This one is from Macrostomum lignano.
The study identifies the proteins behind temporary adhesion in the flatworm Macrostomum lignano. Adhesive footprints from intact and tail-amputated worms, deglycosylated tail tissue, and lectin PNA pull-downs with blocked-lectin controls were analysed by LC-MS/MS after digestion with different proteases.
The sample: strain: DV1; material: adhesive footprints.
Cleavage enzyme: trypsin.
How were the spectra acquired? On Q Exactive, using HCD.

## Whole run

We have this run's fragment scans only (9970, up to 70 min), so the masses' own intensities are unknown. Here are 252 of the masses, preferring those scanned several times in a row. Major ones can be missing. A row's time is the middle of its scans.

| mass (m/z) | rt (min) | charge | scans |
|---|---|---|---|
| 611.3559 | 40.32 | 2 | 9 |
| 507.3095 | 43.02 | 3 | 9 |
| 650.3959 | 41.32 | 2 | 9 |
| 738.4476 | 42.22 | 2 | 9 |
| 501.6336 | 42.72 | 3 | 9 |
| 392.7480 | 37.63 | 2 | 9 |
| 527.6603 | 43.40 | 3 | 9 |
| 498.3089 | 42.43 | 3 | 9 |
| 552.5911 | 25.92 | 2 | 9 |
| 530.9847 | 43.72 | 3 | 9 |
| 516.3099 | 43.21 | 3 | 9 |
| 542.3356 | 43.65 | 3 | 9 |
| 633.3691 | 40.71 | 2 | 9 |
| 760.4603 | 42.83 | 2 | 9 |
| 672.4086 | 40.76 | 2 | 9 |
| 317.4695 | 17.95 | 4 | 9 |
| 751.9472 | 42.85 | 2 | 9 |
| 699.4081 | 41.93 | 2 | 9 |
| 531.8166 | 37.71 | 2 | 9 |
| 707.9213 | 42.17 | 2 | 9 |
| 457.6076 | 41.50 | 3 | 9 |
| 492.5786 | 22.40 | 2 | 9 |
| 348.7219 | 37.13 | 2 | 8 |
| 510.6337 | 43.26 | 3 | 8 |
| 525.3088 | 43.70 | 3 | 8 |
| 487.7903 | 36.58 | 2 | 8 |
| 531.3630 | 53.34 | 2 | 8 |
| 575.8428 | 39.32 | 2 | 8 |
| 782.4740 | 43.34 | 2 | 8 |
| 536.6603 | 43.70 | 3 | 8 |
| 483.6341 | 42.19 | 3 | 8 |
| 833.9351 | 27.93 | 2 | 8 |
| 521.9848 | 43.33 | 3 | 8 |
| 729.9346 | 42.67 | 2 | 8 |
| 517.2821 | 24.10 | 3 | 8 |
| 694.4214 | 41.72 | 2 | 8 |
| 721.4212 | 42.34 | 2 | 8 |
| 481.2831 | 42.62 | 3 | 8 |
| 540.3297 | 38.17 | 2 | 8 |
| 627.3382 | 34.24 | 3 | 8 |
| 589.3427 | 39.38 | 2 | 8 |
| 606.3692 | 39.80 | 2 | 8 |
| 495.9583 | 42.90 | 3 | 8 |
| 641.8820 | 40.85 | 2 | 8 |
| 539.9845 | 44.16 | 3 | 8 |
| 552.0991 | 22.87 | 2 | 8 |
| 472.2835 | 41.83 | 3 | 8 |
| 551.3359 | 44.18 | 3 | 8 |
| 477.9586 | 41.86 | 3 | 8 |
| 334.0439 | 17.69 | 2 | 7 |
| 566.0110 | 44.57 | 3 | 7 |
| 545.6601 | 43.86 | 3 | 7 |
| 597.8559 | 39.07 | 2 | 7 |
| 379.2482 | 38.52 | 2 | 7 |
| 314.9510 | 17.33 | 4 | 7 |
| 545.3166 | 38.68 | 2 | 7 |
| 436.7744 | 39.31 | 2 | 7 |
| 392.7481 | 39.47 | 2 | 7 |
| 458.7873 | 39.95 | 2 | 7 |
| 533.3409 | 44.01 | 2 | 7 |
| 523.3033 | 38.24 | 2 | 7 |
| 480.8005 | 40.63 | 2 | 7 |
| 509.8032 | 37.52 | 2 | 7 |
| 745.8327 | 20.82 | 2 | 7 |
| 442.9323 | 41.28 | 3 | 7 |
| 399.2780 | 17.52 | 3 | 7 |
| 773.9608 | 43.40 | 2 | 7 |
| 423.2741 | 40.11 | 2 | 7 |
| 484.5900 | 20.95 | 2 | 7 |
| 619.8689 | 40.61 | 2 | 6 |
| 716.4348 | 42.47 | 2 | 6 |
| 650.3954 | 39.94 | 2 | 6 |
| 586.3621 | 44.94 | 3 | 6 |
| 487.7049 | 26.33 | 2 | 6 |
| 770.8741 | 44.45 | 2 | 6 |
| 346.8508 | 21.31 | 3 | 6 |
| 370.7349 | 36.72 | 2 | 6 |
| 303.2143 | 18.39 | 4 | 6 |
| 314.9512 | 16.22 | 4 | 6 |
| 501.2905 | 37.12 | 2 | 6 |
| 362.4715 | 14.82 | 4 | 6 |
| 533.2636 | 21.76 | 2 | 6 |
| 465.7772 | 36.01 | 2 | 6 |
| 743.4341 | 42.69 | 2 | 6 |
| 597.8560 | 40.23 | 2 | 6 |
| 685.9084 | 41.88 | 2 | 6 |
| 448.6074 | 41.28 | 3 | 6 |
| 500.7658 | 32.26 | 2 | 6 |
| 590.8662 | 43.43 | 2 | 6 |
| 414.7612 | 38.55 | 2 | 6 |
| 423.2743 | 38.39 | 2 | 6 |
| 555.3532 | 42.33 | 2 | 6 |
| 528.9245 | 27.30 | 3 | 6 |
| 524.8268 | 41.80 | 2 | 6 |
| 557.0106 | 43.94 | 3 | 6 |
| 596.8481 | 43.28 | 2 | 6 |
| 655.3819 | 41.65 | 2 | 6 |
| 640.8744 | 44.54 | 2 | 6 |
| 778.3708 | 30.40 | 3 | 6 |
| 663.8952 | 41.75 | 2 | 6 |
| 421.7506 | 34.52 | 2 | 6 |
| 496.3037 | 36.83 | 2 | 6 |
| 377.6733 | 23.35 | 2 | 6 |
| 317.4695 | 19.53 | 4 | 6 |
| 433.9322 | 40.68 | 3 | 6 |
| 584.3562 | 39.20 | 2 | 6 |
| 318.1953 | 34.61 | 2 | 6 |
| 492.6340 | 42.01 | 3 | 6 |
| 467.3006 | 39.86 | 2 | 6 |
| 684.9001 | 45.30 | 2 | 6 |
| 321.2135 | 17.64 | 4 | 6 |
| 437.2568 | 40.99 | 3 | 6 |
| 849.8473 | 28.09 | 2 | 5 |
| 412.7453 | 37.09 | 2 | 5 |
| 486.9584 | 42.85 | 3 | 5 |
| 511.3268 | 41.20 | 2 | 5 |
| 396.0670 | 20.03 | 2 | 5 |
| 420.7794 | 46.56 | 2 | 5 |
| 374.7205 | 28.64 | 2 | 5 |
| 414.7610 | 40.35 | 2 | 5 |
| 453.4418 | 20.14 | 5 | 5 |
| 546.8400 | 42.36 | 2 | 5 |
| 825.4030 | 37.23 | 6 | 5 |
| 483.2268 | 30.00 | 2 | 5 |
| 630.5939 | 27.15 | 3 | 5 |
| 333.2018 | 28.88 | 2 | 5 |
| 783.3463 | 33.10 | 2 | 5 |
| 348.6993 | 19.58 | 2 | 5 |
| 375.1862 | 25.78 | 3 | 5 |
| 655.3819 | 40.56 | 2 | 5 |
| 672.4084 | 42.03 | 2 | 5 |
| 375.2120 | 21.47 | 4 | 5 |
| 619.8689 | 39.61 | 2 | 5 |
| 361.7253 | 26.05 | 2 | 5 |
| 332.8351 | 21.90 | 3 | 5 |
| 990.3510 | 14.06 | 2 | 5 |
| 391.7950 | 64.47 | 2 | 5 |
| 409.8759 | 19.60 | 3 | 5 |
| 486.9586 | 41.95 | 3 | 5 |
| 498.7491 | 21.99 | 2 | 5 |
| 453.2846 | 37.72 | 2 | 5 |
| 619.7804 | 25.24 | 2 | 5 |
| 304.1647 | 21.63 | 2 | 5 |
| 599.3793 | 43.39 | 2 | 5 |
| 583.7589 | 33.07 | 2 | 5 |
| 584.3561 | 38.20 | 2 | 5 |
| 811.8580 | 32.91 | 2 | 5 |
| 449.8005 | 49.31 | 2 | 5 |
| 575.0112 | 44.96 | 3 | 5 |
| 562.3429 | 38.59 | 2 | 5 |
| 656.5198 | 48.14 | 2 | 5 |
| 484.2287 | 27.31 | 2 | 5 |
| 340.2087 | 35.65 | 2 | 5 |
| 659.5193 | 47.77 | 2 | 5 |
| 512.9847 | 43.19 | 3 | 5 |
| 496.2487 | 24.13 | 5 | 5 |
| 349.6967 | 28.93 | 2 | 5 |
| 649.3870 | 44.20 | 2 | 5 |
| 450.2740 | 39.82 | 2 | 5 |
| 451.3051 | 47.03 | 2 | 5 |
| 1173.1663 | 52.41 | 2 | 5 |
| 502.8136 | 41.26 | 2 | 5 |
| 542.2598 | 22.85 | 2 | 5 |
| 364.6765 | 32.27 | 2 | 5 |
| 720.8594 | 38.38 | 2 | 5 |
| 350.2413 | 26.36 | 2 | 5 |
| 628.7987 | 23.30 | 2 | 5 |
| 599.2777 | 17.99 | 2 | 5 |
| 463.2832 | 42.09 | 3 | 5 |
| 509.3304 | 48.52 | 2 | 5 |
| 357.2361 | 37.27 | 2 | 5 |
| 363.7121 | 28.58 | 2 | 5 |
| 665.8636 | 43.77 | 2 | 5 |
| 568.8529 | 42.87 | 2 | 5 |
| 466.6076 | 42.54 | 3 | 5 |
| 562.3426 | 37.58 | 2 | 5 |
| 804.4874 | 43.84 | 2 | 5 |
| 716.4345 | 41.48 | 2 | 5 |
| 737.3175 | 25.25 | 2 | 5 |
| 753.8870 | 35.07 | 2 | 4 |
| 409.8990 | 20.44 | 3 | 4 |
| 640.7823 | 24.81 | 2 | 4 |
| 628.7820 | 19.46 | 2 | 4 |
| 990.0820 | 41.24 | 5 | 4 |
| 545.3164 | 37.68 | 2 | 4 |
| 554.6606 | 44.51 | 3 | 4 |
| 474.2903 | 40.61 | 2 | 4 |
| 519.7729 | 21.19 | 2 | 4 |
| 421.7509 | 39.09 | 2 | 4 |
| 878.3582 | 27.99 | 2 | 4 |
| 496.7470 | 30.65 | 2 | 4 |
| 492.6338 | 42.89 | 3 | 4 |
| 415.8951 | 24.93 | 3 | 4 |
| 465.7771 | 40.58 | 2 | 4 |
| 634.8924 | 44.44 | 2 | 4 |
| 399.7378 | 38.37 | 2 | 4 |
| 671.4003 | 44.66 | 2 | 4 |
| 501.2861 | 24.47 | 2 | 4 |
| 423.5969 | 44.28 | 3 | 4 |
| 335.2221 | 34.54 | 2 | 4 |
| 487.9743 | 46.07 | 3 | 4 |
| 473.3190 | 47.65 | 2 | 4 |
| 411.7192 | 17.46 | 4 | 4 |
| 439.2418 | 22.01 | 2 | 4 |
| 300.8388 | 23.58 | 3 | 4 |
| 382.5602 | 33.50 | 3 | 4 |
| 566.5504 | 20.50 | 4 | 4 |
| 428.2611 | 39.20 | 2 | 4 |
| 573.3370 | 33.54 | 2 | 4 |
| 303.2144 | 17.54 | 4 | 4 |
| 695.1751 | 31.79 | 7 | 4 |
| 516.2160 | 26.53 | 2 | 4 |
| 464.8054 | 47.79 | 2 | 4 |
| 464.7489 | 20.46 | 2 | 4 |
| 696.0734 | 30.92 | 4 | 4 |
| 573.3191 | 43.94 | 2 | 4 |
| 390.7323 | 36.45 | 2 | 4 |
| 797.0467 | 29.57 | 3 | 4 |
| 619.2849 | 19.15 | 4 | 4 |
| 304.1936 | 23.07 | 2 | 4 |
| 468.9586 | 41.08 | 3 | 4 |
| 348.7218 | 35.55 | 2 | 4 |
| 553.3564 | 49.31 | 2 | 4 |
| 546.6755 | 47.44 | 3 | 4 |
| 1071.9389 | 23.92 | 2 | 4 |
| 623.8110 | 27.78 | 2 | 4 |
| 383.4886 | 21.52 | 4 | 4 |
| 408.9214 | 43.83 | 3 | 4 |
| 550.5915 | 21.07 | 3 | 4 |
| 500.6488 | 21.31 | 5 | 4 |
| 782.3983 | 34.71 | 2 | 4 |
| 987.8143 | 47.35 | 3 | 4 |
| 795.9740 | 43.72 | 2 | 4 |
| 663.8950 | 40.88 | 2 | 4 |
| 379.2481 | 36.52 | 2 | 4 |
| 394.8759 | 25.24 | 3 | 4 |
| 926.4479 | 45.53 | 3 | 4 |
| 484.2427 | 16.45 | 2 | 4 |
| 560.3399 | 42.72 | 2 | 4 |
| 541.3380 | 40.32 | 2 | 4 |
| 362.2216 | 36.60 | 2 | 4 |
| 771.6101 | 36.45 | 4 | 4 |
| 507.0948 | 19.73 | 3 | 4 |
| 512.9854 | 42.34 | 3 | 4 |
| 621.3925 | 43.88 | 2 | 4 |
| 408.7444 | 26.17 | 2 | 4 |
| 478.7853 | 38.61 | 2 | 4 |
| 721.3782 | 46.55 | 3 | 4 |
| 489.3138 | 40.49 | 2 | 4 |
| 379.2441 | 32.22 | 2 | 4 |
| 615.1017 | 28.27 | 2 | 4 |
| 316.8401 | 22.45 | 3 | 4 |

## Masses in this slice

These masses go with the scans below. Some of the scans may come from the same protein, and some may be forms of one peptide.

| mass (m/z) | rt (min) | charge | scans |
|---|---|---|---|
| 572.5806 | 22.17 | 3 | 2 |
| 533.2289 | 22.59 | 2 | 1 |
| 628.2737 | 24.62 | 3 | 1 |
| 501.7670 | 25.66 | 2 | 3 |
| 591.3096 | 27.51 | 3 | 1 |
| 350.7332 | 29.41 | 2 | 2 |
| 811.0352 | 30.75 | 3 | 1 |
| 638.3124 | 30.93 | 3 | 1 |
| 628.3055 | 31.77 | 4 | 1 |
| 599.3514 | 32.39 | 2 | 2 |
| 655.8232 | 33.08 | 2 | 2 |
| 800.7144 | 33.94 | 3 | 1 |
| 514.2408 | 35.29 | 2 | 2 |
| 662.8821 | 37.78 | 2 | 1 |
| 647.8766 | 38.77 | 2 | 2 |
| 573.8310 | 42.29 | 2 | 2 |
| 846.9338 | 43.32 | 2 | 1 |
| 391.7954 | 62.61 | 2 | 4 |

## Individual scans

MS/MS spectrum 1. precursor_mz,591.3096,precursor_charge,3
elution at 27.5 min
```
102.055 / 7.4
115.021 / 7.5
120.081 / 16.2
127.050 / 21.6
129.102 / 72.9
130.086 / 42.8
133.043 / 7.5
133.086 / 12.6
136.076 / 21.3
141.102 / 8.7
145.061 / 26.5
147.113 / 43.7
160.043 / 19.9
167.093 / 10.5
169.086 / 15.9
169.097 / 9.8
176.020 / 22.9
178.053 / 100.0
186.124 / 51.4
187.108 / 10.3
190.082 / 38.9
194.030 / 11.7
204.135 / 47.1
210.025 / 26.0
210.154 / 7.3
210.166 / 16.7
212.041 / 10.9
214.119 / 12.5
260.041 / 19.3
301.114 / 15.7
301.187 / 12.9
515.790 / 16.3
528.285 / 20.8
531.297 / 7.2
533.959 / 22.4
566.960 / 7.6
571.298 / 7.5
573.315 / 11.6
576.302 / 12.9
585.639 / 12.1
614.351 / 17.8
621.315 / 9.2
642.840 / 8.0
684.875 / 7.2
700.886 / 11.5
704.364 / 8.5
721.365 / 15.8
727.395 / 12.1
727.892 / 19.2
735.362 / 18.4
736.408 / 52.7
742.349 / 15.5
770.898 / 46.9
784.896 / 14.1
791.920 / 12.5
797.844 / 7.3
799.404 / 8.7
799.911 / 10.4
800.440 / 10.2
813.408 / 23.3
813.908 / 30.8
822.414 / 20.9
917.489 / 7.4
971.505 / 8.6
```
Putative peptide: not identified

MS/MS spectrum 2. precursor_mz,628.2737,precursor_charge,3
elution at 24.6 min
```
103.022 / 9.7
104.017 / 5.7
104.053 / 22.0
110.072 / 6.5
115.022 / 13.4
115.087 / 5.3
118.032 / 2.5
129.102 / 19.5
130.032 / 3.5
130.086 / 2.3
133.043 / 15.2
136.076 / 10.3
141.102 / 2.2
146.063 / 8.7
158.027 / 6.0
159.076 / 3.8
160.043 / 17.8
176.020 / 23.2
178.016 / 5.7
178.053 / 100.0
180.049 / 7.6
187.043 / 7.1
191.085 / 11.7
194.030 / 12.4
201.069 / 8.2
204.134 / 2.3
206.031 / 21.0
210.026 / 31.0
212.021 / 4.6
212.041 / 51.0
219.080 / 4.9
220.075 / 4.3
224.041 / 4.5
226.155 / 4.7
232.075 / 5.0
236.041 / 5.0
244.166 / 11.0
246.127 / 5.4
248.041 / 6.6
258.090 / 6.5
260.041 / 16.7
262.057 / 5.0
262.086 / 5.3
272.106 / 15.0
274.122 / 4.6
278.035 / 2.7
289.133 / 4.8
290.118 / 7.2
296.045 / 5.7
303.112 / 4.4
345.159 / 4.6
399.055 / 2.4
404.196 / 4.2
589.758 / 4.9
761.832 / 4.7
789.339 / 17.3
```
Putative peptide: MSAAC[+57.0215]LATC[+57.0215]KPGC[+57.0215]AC[+57.0215]PK (90%)
Protein: VWFD domain-containing protein (BOX15_Mlig026350g1, A0A267GUZ7)
Fragment matches: 104.053 is imm M, 129.102 is y1-H2O, 130.086 is y1-NH3, 133.043 is imm C(cam), 191.085 is a2, 201.069 is b2-H2O, 219.080 is b2, 226.155 is y2-H2O, 244.166 is y2, 272.106 is b3-H2O, 290.118 is b3, 404.196 is y3, 589.758 is y10²⁺, 761.832 is y13²⁺, 789.339 is y7

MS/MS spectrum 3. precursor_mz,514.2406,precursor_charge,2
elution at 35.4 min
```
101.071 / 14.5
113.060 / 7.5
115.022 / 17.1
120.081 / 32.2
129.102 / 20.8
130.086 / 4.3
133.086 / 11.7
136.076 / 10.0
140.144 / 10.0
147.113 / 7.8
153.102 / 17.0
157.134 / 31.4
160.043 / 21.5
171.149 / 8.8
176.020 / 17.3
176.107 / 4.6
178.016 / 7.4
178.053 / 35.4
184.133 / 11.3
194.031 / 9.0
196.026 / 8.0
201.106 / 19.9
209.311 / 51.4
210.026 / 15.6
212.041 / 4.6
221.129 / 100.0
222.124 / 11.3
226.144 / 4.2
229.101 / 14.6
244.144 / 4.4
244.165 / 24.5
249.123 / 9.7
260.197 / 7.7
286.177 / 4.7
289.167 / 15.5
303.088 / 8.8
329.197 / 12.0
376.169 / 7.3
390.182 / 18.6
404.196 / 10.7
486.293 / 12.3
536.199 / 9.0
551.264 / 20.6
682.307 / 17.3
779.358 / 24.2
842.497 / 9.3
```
Putative peptide: TFPMFC[+57.0215]PK (98%)
Protein: SCP domain-containing protein (A0A1I8GSB3)
Fragment matches: 120.081 is imm F, 129.102 is y1-H2O, 130.086 is y1-NH3, 147.113 is y1, 221.129 is a2, 244.165 is y2, 249.123 is b2, 376.169 is FPM internal, 390.182 is y6²⁺, 404.196 is y3, 536.199 is PMFC[+57.0215] internal, 551.264 is y4, 682.307 is y5, 779.358 is y6

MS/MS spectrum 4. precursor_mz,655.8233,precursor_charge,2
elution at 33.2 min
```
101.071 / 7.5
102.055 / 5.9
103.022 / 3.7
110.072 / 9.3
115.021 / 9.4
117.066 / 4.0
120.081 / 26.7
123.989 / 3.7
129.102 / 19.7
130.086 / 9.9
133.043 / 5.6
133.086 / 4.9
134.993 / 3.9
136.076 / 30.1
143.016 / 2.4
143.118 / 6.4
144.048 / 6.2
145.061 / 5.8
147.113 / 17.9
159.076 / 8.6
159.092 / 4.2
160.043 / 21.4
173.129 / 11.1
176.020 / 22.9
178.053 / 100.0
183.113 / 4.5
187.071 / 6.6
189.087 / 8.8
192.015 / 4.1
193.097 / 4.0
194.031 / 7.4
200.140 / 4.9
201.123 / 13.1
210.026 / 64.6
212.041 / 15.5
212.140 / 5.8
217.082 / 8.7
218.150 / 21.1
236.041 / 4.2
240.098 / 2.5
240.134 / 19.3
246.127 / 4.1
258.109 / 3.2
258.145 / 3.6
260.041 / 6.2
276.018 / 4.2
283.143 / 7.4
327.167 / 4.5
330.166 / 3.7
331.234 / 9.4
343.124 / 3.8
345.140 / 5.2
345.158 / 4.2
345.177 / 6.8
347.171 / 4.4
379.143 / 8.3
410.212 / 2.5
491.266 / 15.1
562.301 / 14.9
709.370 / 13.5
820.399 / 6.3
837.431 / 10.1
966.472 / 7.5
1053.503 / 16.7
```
Putative peptide: GSISEQFAC[+57.0215]IAK (99%)
Protein: VWFD domain-containing protein (BOX15_Mlig026350g1, A0A267GUZ7)
Fragment matches: 101.071 is imm Q, 102.055 is imm E, 117.066 is a2, 120.081 is imm F, 129.102 is y1-H2O, 130.086 is y1-NH3, 133.043 is imm C(cam), 145.061 is b2, 147.113 is y1, 200.140 is y2-H2O, 201.123 is y2-NH3, 218.150 is y2, 240.134 is b3-H2O, 258.145 is b3, 327.167 is b4-H2O, 330.166 is ISE internal, 331.234 is y3, 345.140 is SEQ internal, 345.158 is AC[+57.0215]I internal, 345.177 is b4, 347.171 is QFA internal, 379.143 is FAC[+57.0215] internal, 491.266 is y4, 562.301 is y5, 709.370 is y6, 837.431 is y7, 966.472 is y8, 1053.503 is y9

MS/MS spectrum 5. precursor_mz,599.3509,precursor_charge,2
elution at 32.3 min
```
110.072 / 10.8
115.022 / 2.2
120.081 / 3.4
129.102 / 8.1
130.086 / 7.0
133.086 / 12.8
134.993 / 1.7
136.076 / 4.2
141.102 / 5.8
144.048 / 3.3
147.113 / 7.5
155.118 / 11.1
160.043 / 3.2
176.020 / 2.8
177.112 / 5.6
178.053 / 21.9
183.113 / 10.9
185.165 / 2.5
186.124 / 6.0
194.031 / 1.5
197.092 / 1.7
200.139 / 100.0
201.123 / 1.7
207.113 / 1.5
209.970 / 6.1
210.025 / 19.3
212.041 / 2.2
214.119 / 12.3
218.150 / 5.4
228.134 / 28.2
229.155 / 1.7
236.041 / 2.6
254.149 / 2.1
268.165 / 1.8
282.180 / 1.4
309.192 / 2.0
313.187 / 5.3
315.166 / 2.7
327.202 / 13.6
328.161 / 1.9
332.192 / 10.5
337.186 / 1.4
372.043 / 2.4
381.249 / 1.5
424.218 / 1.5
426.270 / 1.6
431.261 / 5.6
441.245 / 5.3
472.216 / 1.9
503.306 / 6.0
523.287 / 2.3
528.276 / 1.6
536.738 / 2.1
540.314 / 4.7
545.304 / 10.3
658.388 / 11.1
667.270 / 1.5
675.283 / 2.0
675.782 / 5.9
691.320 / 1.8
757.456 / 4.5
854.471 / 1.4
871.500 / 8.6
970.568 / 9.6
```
Putative peptide: NIVNVINVNAK (99%)
Protein: SUEL-type lectin domain-containing protein (BOX15_Mlig000911g9, A0A267DD95)
Fragment matches: 129.102 is y1-H2O, 130.086 is y1-NH3, 147.113 is y1, 186.124 is VN-CO internal, 200.139 is a2, 201.123 is y2-NH3, 214.119 is VN internal, 218.150 is y2, 228.134 is b2, 309.192 is b3-H2O, 313.187 is VNV internal, 315.166 is y3-NH3, 327.202 is b3, 328.161 is NVN internal, 332.192 is y3, 424.218 is b4-NH3, 426.270 is IVNV internal, 431.261 is y4, 441.245 is b4, 523.287 is b5-NH3, 528.276 is y5-NH3, 540.314 is b5, 545.304 is y5, 658.388 is y6, 757.456 is y7, 854.471 is y8-NH3, 871.500 is y8, 970.568 is y9

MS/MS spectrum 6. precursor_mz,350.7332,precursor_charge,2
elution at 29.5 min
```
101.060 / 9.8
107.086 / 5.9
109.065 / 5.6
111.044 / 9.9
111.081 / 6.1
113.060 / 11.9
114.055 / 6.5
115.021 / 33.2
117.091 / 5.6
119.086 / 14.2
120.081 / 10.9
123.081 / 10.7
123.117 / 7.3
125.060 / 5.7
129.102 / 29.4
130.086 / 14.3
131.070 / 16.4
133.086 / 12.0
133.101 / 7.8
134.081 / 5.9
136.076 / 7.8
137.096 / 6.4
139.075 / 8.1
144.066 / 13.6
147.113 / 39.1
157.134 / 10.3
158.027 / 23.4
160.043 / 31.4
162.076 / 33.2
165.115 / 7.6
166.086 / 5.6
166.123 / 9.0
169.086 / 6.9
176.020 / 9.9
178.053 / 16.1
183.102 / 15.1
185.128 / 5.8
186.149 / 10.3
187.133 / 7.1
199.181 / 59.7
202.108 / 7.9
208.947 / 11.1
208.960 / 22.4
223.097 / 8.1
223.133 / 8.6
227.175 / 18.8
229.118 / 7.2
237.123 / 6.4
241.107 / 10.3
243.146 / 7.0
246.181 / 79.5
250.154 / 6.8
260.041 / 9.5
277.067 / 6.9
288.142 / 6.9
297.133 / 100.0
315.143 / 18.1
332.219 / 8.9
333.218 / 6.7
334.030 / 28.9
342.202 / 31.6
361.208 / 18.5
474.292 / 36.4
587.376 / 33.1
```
Putative peptide: LLIISAA (35%) / other (65%)
Protein: Ras-related protein Rab-13 (A0A1I8GCE8), if the peptide is right
Fragment matches: 199.181 is a2, 227.175 is b2, 361.208 is y4, 474.292 is y5, 587.376 is y6

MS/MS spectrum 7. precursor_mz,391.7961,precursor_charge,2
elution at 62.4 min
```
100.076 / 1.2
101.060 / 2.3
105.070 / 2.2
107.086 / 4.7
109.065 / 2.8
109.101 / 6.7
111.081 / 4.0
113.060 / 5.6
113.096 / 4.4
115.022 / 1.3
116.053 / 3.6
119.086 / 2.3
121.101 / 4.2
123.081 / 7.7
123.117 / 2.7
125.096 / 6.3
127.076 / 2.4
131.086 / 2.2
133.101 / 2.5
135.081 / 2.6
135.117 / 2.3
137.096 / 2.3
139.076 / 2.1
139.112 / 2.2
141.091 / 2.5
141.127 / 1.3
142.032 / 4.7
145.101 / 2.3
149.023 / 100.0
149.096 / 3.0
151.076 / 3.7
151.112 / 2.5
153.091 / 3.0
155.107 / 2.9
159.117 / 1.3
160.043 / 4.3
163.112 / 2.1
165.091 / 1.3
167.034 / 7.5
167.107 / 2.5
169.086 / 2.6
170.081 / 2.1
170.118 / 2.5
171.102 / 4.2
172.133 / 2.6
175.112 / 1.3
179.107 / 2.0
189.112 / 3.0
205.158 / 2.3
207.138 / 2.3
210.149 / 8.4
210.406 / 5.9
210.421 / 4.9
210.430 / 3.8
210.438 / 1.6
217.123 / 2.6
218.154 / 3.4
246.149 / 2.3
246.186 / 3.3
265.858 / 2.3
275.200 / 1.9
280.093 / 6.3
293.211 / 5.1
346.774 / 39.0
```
Putative peptide: no confident match

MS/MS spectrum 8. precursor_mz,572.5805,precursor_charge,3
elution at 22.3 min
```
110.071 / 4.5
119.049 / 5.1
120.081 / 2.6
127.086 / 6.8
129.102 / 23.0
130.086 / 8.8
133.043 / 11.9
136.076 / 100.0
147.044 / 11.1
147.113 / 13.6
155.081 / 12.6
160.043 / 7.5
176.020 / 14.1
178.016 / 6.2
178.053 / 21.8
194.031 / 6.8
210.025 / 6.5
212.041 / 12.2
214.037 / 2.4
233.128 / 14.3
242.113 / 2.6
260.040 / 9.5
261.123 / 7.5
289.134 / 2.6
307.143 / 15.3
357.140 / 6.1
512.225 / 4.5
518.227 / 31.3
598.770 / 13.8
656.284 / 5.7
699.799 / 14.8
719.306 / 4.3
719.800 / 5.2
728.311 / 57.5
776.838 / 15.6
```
Putative peptide: YPGSDTC[+57.0215]LRAC[+57.0215]QC[+57.0215]K (99%)
Protein: VWFD domain-containing protein (BOX15_Mlig026350g1, A0A267GUZ7)
Fragment matches: 127.086 is PG-CO internal, 129.102 is y1-H2O, 130.086 is y1-NH3, 133.043 is imm C(cam), 136.076 is imm Y, 147.113 is y1, 155.081 is PG internal, 233.128 is a2, 242.113 is PGS internal, 261.123 is b2, 289.134 is y2-H2O, 307.143 is y2, 357.140 is PGSD internal, 518.227 is y13³⁺, 598.770 is y9²⁺, 656.284 is y10²⁺, 699.799 is y11²⁺, 719.306 is y12-H2O²⁺, 719.800 is y12-NH3²⁺, 728.311 is y12²⁺, 776.838 is y13²⁺

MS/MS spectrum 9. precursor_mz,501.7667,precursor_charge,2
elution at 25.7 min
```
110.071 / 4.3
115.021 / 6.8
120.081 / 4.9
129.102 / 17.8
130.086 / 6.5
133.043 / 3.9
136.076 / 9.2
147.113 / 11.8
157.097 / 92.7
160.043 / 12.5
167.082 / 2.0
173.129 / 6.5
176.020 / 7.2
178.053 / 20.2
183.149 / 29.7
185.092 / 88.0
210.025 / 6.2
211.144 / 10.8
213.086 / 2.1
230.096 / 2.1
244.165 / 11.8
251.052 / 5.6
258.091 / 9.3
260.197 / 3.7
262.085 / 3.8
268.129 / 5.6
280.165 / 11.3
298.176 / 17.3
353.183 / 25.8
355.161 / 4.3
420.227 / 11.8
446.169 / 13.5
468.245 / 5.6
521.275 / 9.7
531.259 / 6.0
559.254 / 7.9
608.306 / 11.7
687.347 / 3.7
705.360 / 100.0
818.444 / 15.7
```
Putative peptide: SPLPSTC[+57.0215]LK (99%)
Protein: VWFD domain-containing protein (BOX15_Mlig026350g1, A0A267GUZ7)
Fragment matches: 129.102 is y1-H2O, 130.086 is y1-NH3, 133.043 is imm C(cam), 147.113 is y1, 157.097 is a2, 167.082 is b2-H2O, 183.149 is PL-CO internal, 185.092 is b2, 211.144 is PL internal, 260.197 is y2, 262.085 is TC[+57.0215] internal, 280.165 is b3-H2O, 298.176 is b3, 353.183 is y6²⁺, 420.227 is y3, 446.169 is PSTC[+57.0215] internal, 521.275 is y4, 559.254 is PSTC[+57.0215]L internal, 608.306 is y5, 687.347 is y6-H2O, 705.360 is y6, 818.444 is y7

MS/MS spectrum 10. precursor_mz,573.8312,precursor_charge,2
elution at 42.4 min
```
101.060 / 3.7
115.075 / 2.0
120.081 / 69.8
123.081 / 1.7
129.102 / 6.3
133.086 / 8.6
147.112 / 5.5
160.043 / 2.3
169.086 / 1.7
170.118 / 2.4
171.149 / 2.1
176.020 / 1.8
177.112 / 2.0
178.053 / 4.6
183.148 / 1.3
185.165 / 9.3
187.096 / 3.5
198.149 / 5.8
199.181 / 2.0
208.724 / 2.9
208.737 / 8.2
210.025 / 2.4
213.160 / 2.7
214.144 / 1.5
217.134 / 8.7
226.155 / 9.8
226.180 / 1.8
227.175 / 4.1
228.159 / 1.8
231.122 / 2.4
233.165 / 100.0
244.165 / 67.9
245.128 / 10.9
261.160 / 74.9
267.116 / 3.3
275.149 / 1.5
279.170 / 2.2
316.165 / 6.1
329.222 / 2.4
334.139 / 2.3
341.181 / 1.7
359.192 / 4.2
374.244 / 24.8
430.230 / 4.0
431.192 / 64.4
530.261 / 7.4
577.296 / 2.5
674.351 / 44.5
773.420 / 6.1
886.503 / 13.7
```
Putative peptide: FILVPFADPK (99%)
Protein: SUEL-type lectin domain-containing protein (BOX15_Mlig000911g9, A0A267DD95)
Fragment matches: 120.081 is imm F, 129.102 is y1-H2O, 147.112 is y1, 185.165 is LV-CO internal, 199.181 is IL-CO internal, 213.160 is LV internal, 217.134 is PF-CO internal, 226.155 is y2-H2O, 227.175 is IL internal, 233.165 is a2, 244.165 is y2, 245.128 is PF internal, 261.160 is b2, 316.165 is PFA internal, 334.139 is FAD internal, 341.181 is y3-H2O, 359.192 is y3, 374.244 is b3, 430.230 is y4, 431.192 is PFAD internal, 577.296 is y5, 674.351 is y6, 773.420 is y7, 886.503 is y8

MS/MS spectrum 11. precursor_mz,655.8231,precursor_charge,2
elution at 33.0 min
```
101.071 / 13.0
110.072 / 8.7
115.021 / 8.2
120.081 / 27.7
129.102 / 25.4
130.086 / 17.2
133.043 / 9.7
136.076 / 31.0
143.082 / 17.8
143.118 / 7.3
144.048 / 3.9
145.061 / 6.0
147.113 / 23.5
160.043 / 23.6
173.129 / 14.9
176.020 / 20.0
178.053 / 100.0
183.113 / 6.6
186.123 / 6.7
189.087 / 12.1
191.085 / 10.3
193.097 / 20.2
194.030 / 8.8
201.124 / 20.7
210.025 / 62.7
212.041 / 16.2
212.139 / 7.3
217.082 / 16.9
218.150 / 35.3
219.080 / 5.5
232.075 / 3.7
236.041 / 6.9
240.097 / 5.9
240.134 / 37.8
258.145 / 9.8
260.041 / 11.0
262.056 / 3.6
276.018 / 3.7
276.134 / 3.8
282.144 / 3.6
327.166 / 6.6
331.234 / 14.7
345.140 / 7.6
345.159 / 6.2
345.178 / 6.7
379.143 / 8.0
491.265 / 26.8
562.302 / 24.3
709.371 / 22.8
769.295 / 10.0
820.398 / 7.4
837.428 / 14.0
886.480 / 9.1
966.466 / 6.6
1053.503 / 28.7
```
Same precursor as scan 4 and at about the same time. Recurring here: scan 4's y2, y3, y4, y5, y6, y7, y8 and y9.
Putative peptide: GSISEQFAC[+57.0215]IAK (99%)
Protein: VWFD domain-containing protein (BOX15_Mlig026350g1, A0A267GUZ7)
Fragment matches: 101.071 is imm Q, 120.081 is imm F, 129.102 is y1-H2O, 130.086 is y1-NH3, 133.043 is imm C(cam), 145.061 is b2, 147.113 is y1, 201.124 is y2-NH3, 218.150 is y2, 240.134 is b3-H2O, 258.145 is b3, 327.166 is b4-H2O, 331.234 is y3, 345.140 is SEQ internal, 345.159 is AC[+57.0215]I internal, 345.178 is b4, 379.143 is FAC[+57.0215] internal, 491.265 is y4, 562.302 is y5, 709.371 is y6, 837.428 is y7, 966.466 is y8, 1053.503 is y9

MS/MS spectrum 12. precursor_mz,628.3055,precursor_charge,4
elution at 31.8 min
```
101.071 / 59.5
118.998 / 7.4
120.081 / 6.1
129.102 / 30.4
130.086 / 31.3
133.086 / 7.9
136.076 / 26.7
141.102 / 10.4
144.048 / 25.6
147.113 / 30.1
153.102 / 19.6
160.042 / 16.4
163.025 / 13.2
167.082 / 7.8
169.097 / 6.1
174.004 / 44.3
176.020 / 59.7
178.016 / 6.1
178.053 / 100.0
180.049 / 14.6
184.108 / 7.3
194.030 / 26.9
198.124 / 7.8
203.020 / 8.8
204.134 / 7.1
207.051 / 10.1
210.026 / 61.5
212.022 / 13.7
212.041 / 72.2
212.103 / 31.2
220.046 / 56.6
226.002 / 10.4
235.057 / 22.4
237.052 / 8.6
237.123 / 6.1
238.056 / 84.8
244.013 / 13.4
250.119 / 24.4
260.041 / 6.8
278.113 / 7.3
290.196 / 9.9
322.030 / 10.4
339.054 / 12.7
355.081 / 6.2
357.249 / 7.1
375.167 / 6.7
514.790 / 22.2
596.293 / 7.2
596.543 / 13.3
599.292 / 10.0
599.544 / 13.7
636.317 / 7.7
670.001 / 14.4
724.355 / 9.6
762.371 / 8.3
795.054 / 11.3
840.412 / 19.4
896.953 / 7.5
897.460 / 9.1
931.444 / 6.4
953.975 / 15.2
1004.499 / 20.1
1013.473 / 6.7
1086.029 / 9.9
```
Putative peptide: not identified

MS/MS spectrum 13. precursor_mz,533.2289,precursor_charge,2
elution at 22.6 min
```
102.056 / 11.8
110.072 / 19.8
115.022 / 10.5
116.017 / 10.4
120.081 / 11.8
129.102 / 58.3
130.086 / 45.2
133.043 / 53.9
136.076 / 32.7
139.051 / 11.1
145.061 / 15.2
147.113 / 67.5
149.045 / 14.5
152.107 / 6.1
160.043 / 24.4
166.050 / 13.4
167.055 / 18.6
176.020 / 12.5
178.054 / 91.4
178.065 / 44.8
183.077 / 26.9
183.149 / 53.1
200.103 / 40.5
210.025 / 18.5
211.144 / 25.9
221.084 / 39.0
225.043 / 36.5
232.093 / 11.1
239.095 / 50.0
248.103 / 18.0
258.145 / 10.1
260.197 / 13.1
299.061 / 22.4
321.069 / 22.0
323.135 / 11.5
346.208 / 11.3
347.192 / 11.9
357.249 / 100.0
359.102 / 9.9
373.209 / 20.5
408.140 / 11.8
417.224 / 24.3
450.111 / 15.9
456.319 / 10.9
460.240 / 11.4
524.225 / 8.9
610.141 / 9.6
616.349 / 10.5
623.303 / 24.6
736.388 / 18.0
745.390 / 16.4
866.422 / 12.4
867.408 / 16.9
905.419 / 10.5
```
Putative peptide: C[+57.0215]C[+57.0215]EC[+57.0215]VPIK (99%)
Protein: VWFD domain-containing protein (BOX15_Mlig026350g1, A0A267GUZ7)
Fragment matches: 102.056 is imm E, 129.102 is y1-H2O, 130.086 is y1-NH3, 133.043 is a1, 147.113 is y1, 260.197 is y2, 321.069 is b2, 357.249 is y3, 450.111 is b3, 456.319 is y4, 524.225 is precursor-H2O²⁺, 610.141 is b4, 616.349 is y5, 745.390 is y6, 905.419 is y7

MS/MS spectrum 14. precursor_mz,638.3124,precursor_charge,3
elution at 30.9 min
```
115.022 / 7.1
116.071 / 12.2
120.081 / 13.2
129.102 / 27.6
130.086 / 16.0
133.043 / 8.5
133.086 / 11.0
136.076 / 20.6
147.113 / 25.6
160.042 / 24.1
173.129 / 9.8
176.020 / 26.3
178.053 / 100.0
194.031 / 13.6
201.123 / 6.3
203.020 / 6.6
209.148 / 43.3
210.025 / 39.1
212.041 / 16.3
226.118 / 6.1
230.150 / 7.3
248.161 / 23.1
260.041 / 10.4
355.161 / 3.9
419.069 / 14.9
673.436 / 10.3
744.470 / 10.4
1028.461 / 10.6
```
Putative peptide: no peptide assigned

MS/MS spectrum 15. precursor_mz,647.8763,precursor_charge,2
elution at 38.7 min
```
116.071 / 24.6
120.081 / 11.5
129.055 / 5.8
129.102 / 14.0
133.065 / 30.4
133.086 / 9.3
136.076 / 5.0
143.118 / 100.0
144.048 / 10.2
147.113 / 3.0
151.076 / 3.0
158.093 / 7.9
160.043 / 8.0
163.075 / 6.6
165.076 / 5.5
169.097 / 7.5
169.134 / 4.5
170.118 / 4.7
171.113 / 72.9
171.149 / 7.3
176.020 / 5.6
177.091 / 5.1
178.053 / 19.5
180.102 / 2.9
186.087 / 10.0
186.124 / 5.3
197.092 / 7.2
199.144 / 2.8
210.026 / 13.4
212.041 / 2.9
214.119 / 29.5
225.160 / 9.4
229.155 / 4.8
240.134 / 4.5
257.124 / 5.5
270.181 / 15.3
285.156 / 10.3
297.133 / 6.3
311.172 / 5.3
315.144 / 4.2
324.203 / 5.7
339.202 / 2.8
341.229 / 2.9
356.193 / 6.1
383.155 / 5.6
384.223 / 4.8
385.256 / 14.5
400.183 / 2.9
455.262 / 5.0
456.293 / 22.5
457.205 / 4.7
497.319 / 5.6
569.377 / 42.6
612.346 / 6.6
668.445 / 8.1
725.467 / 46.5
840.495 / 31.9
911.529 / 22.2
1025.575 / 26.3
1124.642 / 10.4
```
Putative peptide: AVVNADGVLARLP (99%)
Protein: SCP domain-containing protein (A0A1I8GSB3)
Fragment matches: 116.071 is y1, 143.118 is a2, 158.093 is NA-CO internal, 171.113 is b2, 171.149 is VV-CO internal, 186.087 is NA internal, 186.124 is VN-CO internal, 199.144 is VV internal, 214.119 is VN internal, 229.155 is y2, 270.181 is b3, 285.156 is VNA internal, 341.229 is LAR internal, 384.223 is b4, 385.256 is y3, 400.183 is VNAD internal, 455.262 is b5, 456.293 is y4, 569.377 is y5, 668.445 is y6, 725.467 is y7, 840.495 is y8, 911.529 is y9, 1025.575 is y10, 1124.642 is y11

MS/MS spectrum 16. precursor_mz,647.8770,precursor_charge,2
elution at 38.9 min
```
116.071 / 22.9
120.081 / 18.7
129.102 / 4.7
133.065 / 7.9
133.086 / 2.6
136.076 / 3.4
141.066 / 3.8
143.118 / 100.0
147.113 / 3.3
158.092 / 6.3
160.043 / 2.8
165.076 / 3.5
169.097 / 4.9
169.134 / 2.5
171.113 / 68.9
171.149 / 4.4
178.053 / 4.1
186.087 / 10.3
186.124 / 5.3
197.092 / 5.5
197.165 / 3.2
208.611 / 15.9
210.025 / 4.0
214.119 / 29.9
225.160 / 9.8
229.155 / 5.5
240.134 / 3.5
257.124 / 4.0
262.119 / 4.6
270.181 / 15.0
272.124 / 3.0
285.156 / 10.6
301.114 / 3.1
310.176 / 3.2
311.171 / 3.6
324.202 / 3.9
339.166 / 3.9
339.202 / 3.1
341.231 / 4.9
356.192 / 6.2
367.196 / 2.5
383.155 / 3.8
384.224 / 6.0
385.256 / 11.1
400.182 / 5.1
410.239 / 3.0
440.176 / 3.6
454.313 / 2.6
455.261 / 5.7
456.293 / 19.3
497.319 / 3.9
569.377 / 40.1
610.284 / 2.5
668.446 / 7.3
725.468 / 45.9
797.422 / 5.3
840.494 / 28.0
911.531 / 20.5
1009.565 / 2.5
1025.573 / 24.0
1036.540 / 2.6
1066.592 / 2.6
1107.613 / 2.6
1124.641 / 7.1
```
Same precursor as scan 15 and at about the same time. Recurring here: scan 15's y4, y5, y6, y7, y8, y9, y10 and y11.
Putative peptide: AVVNADGVLARLP (99%)
Protein: SCP domain-containing protein (A0A1I8GSB3)
Fragment matches: 116.071 is y1, 143.118 is a2, 158.092 is NA-CO internal, 171.113 is b2, 186.087 is NA internal, 186.124 is VN-CO internal, 214.119 is VN internal, 229.155 is y2, 270.181 is b3, 272.124 is DGV internal, 285.156 is VNA internal, 301.114 is NAD internal, 341.231 is LAR internal, 367.196 is b4-NH3, 384.224 is b4, 385.256 is y3, 400.182 is VNAD internal, 454.313 is LARL internal, 455.261 is b5, 456.293 is y4, 569.377 is y5, 610.284 is b7-NH3, 668.446 is y6, 725.468 is y7, 840.494 is y8, 911.531 is y9, 1025.573 is y10, 1066.592 is b11, 1107.613 is y11-NH3, 1124.641 is y11

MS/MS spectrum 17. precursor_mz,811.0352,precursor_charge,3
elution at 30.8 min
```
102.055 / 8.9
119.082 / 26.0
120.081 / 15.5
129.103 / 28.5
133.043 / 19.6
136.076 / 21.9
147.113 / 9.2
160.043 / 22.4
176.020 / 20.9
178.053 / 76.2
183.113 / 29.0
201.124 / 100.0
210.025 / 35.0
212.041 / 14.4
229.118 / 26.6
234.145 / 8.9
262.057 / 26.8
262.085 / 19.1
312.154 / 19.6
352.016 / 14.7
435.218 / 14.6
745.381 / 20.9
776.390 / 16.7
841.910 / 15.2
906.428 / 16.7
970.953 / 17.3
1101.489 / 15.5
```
Putative peptide: EVTC[+57.0215]EEMTSVRFSEPVNSNSK picked at isotope +1 (90%)
Protein: VWFD domain-containing protein (BOX15_Mlig026350g1, A0A267GUZ7)
Fragment matches: 102.055 is a1, 120.081 is imm F, 129.103 is y1-H2O, 133.043 is imm C(cam), 147.113 is y1, 201.124 is a2, 229.118 is b2, 234.145 is y2, 262.085 is TC[+57.0215] internal, 312.154 is b3-H2O, 435.218 is y4, 745.381 is y7, 776.390 is y14²⁺, 841.910 is y15²⁺, 906.428 is y16²⁺, 970.953 is y17²⁺, 1101.489 is y19²⁺

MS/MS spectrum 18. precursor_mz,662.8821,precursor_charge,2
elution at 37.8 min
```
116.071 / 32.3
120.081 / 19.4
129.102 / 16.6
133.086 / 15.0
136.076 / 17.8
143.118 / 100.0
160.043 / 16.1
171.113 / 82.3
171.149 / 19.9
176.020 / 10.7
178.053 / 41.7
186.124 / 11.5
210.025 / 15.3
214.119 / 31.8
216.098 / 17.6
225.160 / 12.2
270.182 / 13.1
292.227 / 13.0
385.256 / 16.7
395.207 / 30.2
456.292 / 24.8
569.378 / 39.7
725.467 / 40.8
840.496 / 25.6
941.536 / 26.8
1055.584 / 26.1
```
Putative peptide: AVVNTDGVLARLP (99%)
Protein: a variant or close relative of SCP domain-containing protein (A0A1I8GSB3)
Fragment matches: 116.071 is y1, 143.118 is a2, 171.113 is b2, 186.124 is VN-CO internal, 214.119 is VN internal, 216.098 is NT internal, 270.182 is b3, 385.256 is y3, 456.292 is y4, 569.378 is y5, 725.467 is y7, 840.496 is y8, 941.536 is y9, 1055.584 is y10

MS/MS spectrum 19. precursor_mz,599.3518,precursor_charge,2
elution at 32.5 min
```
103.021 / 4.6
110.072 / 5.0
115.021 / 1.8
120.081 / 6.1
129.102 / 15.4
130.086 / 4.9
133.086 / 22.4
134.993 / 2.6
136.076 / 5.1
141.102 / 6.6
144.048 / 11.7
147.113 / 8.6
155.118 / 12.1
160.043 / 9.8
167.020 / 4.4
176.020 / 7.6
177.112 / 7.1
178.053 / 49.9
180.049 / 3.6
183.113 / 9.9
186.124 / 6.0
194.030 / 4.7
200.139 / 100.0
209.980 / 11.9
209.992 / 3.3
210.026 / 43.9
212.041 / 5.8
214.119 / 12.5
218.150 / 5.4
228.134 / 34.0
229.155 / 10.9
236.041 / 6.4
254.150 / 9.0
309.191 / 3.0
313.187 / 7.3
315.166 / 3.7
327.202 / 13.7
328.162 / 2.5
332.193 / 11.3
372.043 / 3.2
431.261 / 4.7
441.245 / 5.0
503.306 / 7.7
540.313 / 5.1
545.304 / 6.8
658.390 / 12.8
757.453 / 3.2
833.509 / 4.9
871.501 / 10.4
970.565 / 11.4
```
The same precursor as scan 5 and at about the same time. Shared peaks include scan 5's y2, y3, y4, y5, y6, y7, y8 and y9.
Putative peptide: NIVNVINVNAK (99%)
Protein: SUEL-type lectin domain-containing protein (BOX15_Mlig000911g9, A0A267DD95)
Fragment matches: 129.102 is y1-H2O, 130.086 is y1-NH3, 147.113 is y1, 186.124 is VN-CO internal, 200.139 is a2, 214.119 is VN internal, 218.150 is y2, 228.134 is b2, 309.191 is b3-H2O, 313.187 is VNV internal, 315.166 is y3-NH3, 327.202 is b3, 328.162 is NVN internal, 332.193 is y3, 431.261 is y4, 441.245 is b4, 540.313 is b5, 545.304 is y5, 658.390 is y6, 757.453 is y7, 871.501 is y8, 970.565 is y9

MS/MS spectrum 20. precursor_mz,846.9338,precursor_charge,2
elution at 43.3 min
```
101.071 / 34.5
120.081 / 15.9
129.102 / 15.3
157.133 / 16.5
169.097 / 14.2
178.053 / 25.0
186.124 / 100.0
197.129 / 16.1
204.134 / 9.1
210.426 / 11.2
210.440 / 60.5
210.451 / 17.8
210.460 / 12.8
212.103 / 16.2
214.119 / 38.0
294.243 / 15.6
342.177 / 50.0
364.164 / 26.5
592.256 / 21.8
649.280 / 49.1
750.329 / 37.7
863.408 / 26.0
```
Putative peptide: NVQLNFLLTGPMC[+57.0215]GK picked at isotope +1 (99%)
Protein: SUEL-type lectin domain-containing protein (BOX15_Mlig000911g9, A0A267DD95)
Fragment matches: 101.071 is imm Q, 120.081 is imm F, 129.102 is y1-H2O, 186.124 is a2, 204.134 is y2, 214.119 is b2, 342.177 is b3, 364.164 is y3, 592.256 is y5, 649.280 is y6, 750.329 is y7, 863.408 is y8

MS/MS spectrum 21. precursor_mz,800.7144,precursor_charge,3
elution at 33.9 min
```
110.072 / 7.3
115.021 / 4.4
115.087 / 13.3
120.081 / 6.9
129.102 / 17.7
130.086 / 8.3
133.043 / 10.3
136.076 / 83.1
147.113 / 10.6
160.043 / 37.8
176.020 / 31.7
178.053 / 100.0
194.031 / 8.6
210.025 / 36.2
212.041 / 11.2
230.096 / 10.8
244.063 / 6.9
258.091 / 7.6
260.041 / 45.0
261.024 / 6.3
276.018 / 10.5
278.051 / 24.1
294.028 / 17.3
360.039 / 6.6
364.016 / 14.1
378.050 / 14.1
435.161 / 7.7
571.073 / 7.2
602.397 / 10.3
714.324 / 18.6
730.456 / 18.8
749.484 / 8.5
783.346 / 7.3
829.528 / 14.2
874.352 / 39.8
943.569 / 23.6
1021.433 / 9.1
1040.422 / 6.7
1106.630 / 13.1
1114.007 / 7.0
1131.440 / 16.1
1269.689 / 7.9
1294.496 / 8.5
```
Putative peptide: C[+39.9949]IARTEC[+57.0215]PC[+57.0215]YYNVQSRVLK (70%) / other (30%)
Protein: VWFD domain-containing protein (BOX15_Mlig026350g1, A0A267GUZ7), if the peptide is right
Fragment matches: 129.102 is y1-H2O, 130.086 is y1-NH3, 133.043 is imm C(cam), 136.076 is imm Y, 147.113 is y1, 602.397 is y5, 714.324 is b6, 730.456 is y6, 829.528 is y7, 874.352 is b7, 943.569 is y8, 1021.433 is b16²⁺, 1106.630 is y9, 1131.440 is b9, 1269.689 is y10, 1294.496 is b10

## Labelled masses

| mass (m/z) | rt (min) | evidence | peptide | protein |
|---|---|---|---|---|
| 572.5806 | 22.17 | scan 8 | YPGSDTC[+57.0215]LRAC[+57.0215]QC[+57.0215]K | VWFD domain-containing protein (A0A267GUZ7) |
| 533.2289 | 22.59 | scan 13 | C[+57.0215]C[+57.0215]EC[+57.0215]VPIK | VWFD domain-containing protein (A0A267GUZ7) |
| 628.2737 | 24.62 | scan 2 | MSAAC[+57.0215]LATC[+57.0215]KPGC[+57.0215]AC[+57.0215]PK | VWFD domain-containing protein (A0A267GUZ7) |
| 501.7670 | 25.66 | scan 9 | SPLPSTC[+57.0215]LK | VWFD domain-containing protein (A0A267GUZ7) |
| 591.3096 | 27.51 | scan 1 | unknown | - |
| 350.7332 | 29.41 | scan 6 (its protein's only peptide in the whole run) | LLIISAA (only a guess) | Ras-related protein Rab-13 (A0A1I8GCE8), if the peptide is right (rests on one peptide) |
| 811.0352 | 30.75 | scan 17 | EVTC[+57.0215]EEMTSVRFSEPVNSNSK picked at isotope +1 | VWFD domain-containing protein (A0A267GUZ7) |
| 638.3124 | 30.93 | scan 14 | unknown | - |
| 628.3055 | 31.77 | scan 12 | unknown | - |
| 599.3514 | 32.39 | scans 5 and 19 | NIVNVINVNAK | SUEL-type lectin domain-containing protein (A0A267DD95) |
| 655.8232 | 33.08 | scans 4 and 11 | GSISEQFAC[+57.0215]IAK | VWFD domain-containing protein (A0A267GUZ7) |
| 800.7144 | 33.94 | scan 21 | C[+39.9949]IARTEC[+57.0215]PC[+57.0215]YYNVQSRVLK (uncertain) | VWFD domain-containing protein (A0A267GUZ7), if the peptide is right |
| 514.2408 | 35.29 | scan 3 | TFPMFC[+57.0215]PK | SCP domain-containing protein (A0A1I8GSB3) |
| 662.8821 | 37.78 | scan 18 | AVVNTDGVLARLP | a variant or close relative of SCP domain-containing protein (A0A1I8GSB3) |
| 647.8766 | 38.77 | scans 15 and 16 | AVVNADGVLARLP | SCP domain-containing protein (A0A1I8GSB3) |
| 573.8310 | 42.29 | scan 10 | FILVPFADPK | SUEL-type lectin domain-containing protein (A0A267DD95) |
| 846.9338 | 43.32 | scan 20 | NVQLNFLLTGPMC[+57.0215]GK picked at isotope +1 | SUEL-type lectin domain-containing protein (A0A267DD95) |
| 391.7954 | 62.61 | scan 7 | unknown | - |

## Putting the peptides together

- Scans 2, 4, 8, 9, 11, 13 and 17: 6 peptides of VWFD domain-containing protein (BOX15_Mlig026350g1, A0A267GUZ7). These scans cover residues 7145-7156, 7189-7218, 7246-7259, 7610-7626 and 7699-7706 of its 7972 residues. Scan 21 may belong here too.
- Scans 3, 15, 16 and 18: 3 peptides of SCP domain-containing protein (A0A1I8GSB3) or of its close relatives.
- Scans 5, 10, 19 and 20: 3 peptides of SUEL-type lectin domain-containing protein (BOX15_Mlig000911g9, A0A267DD95). These scans cover residues 903-913, 920-929 and 1010-1024 of its 3501 residues.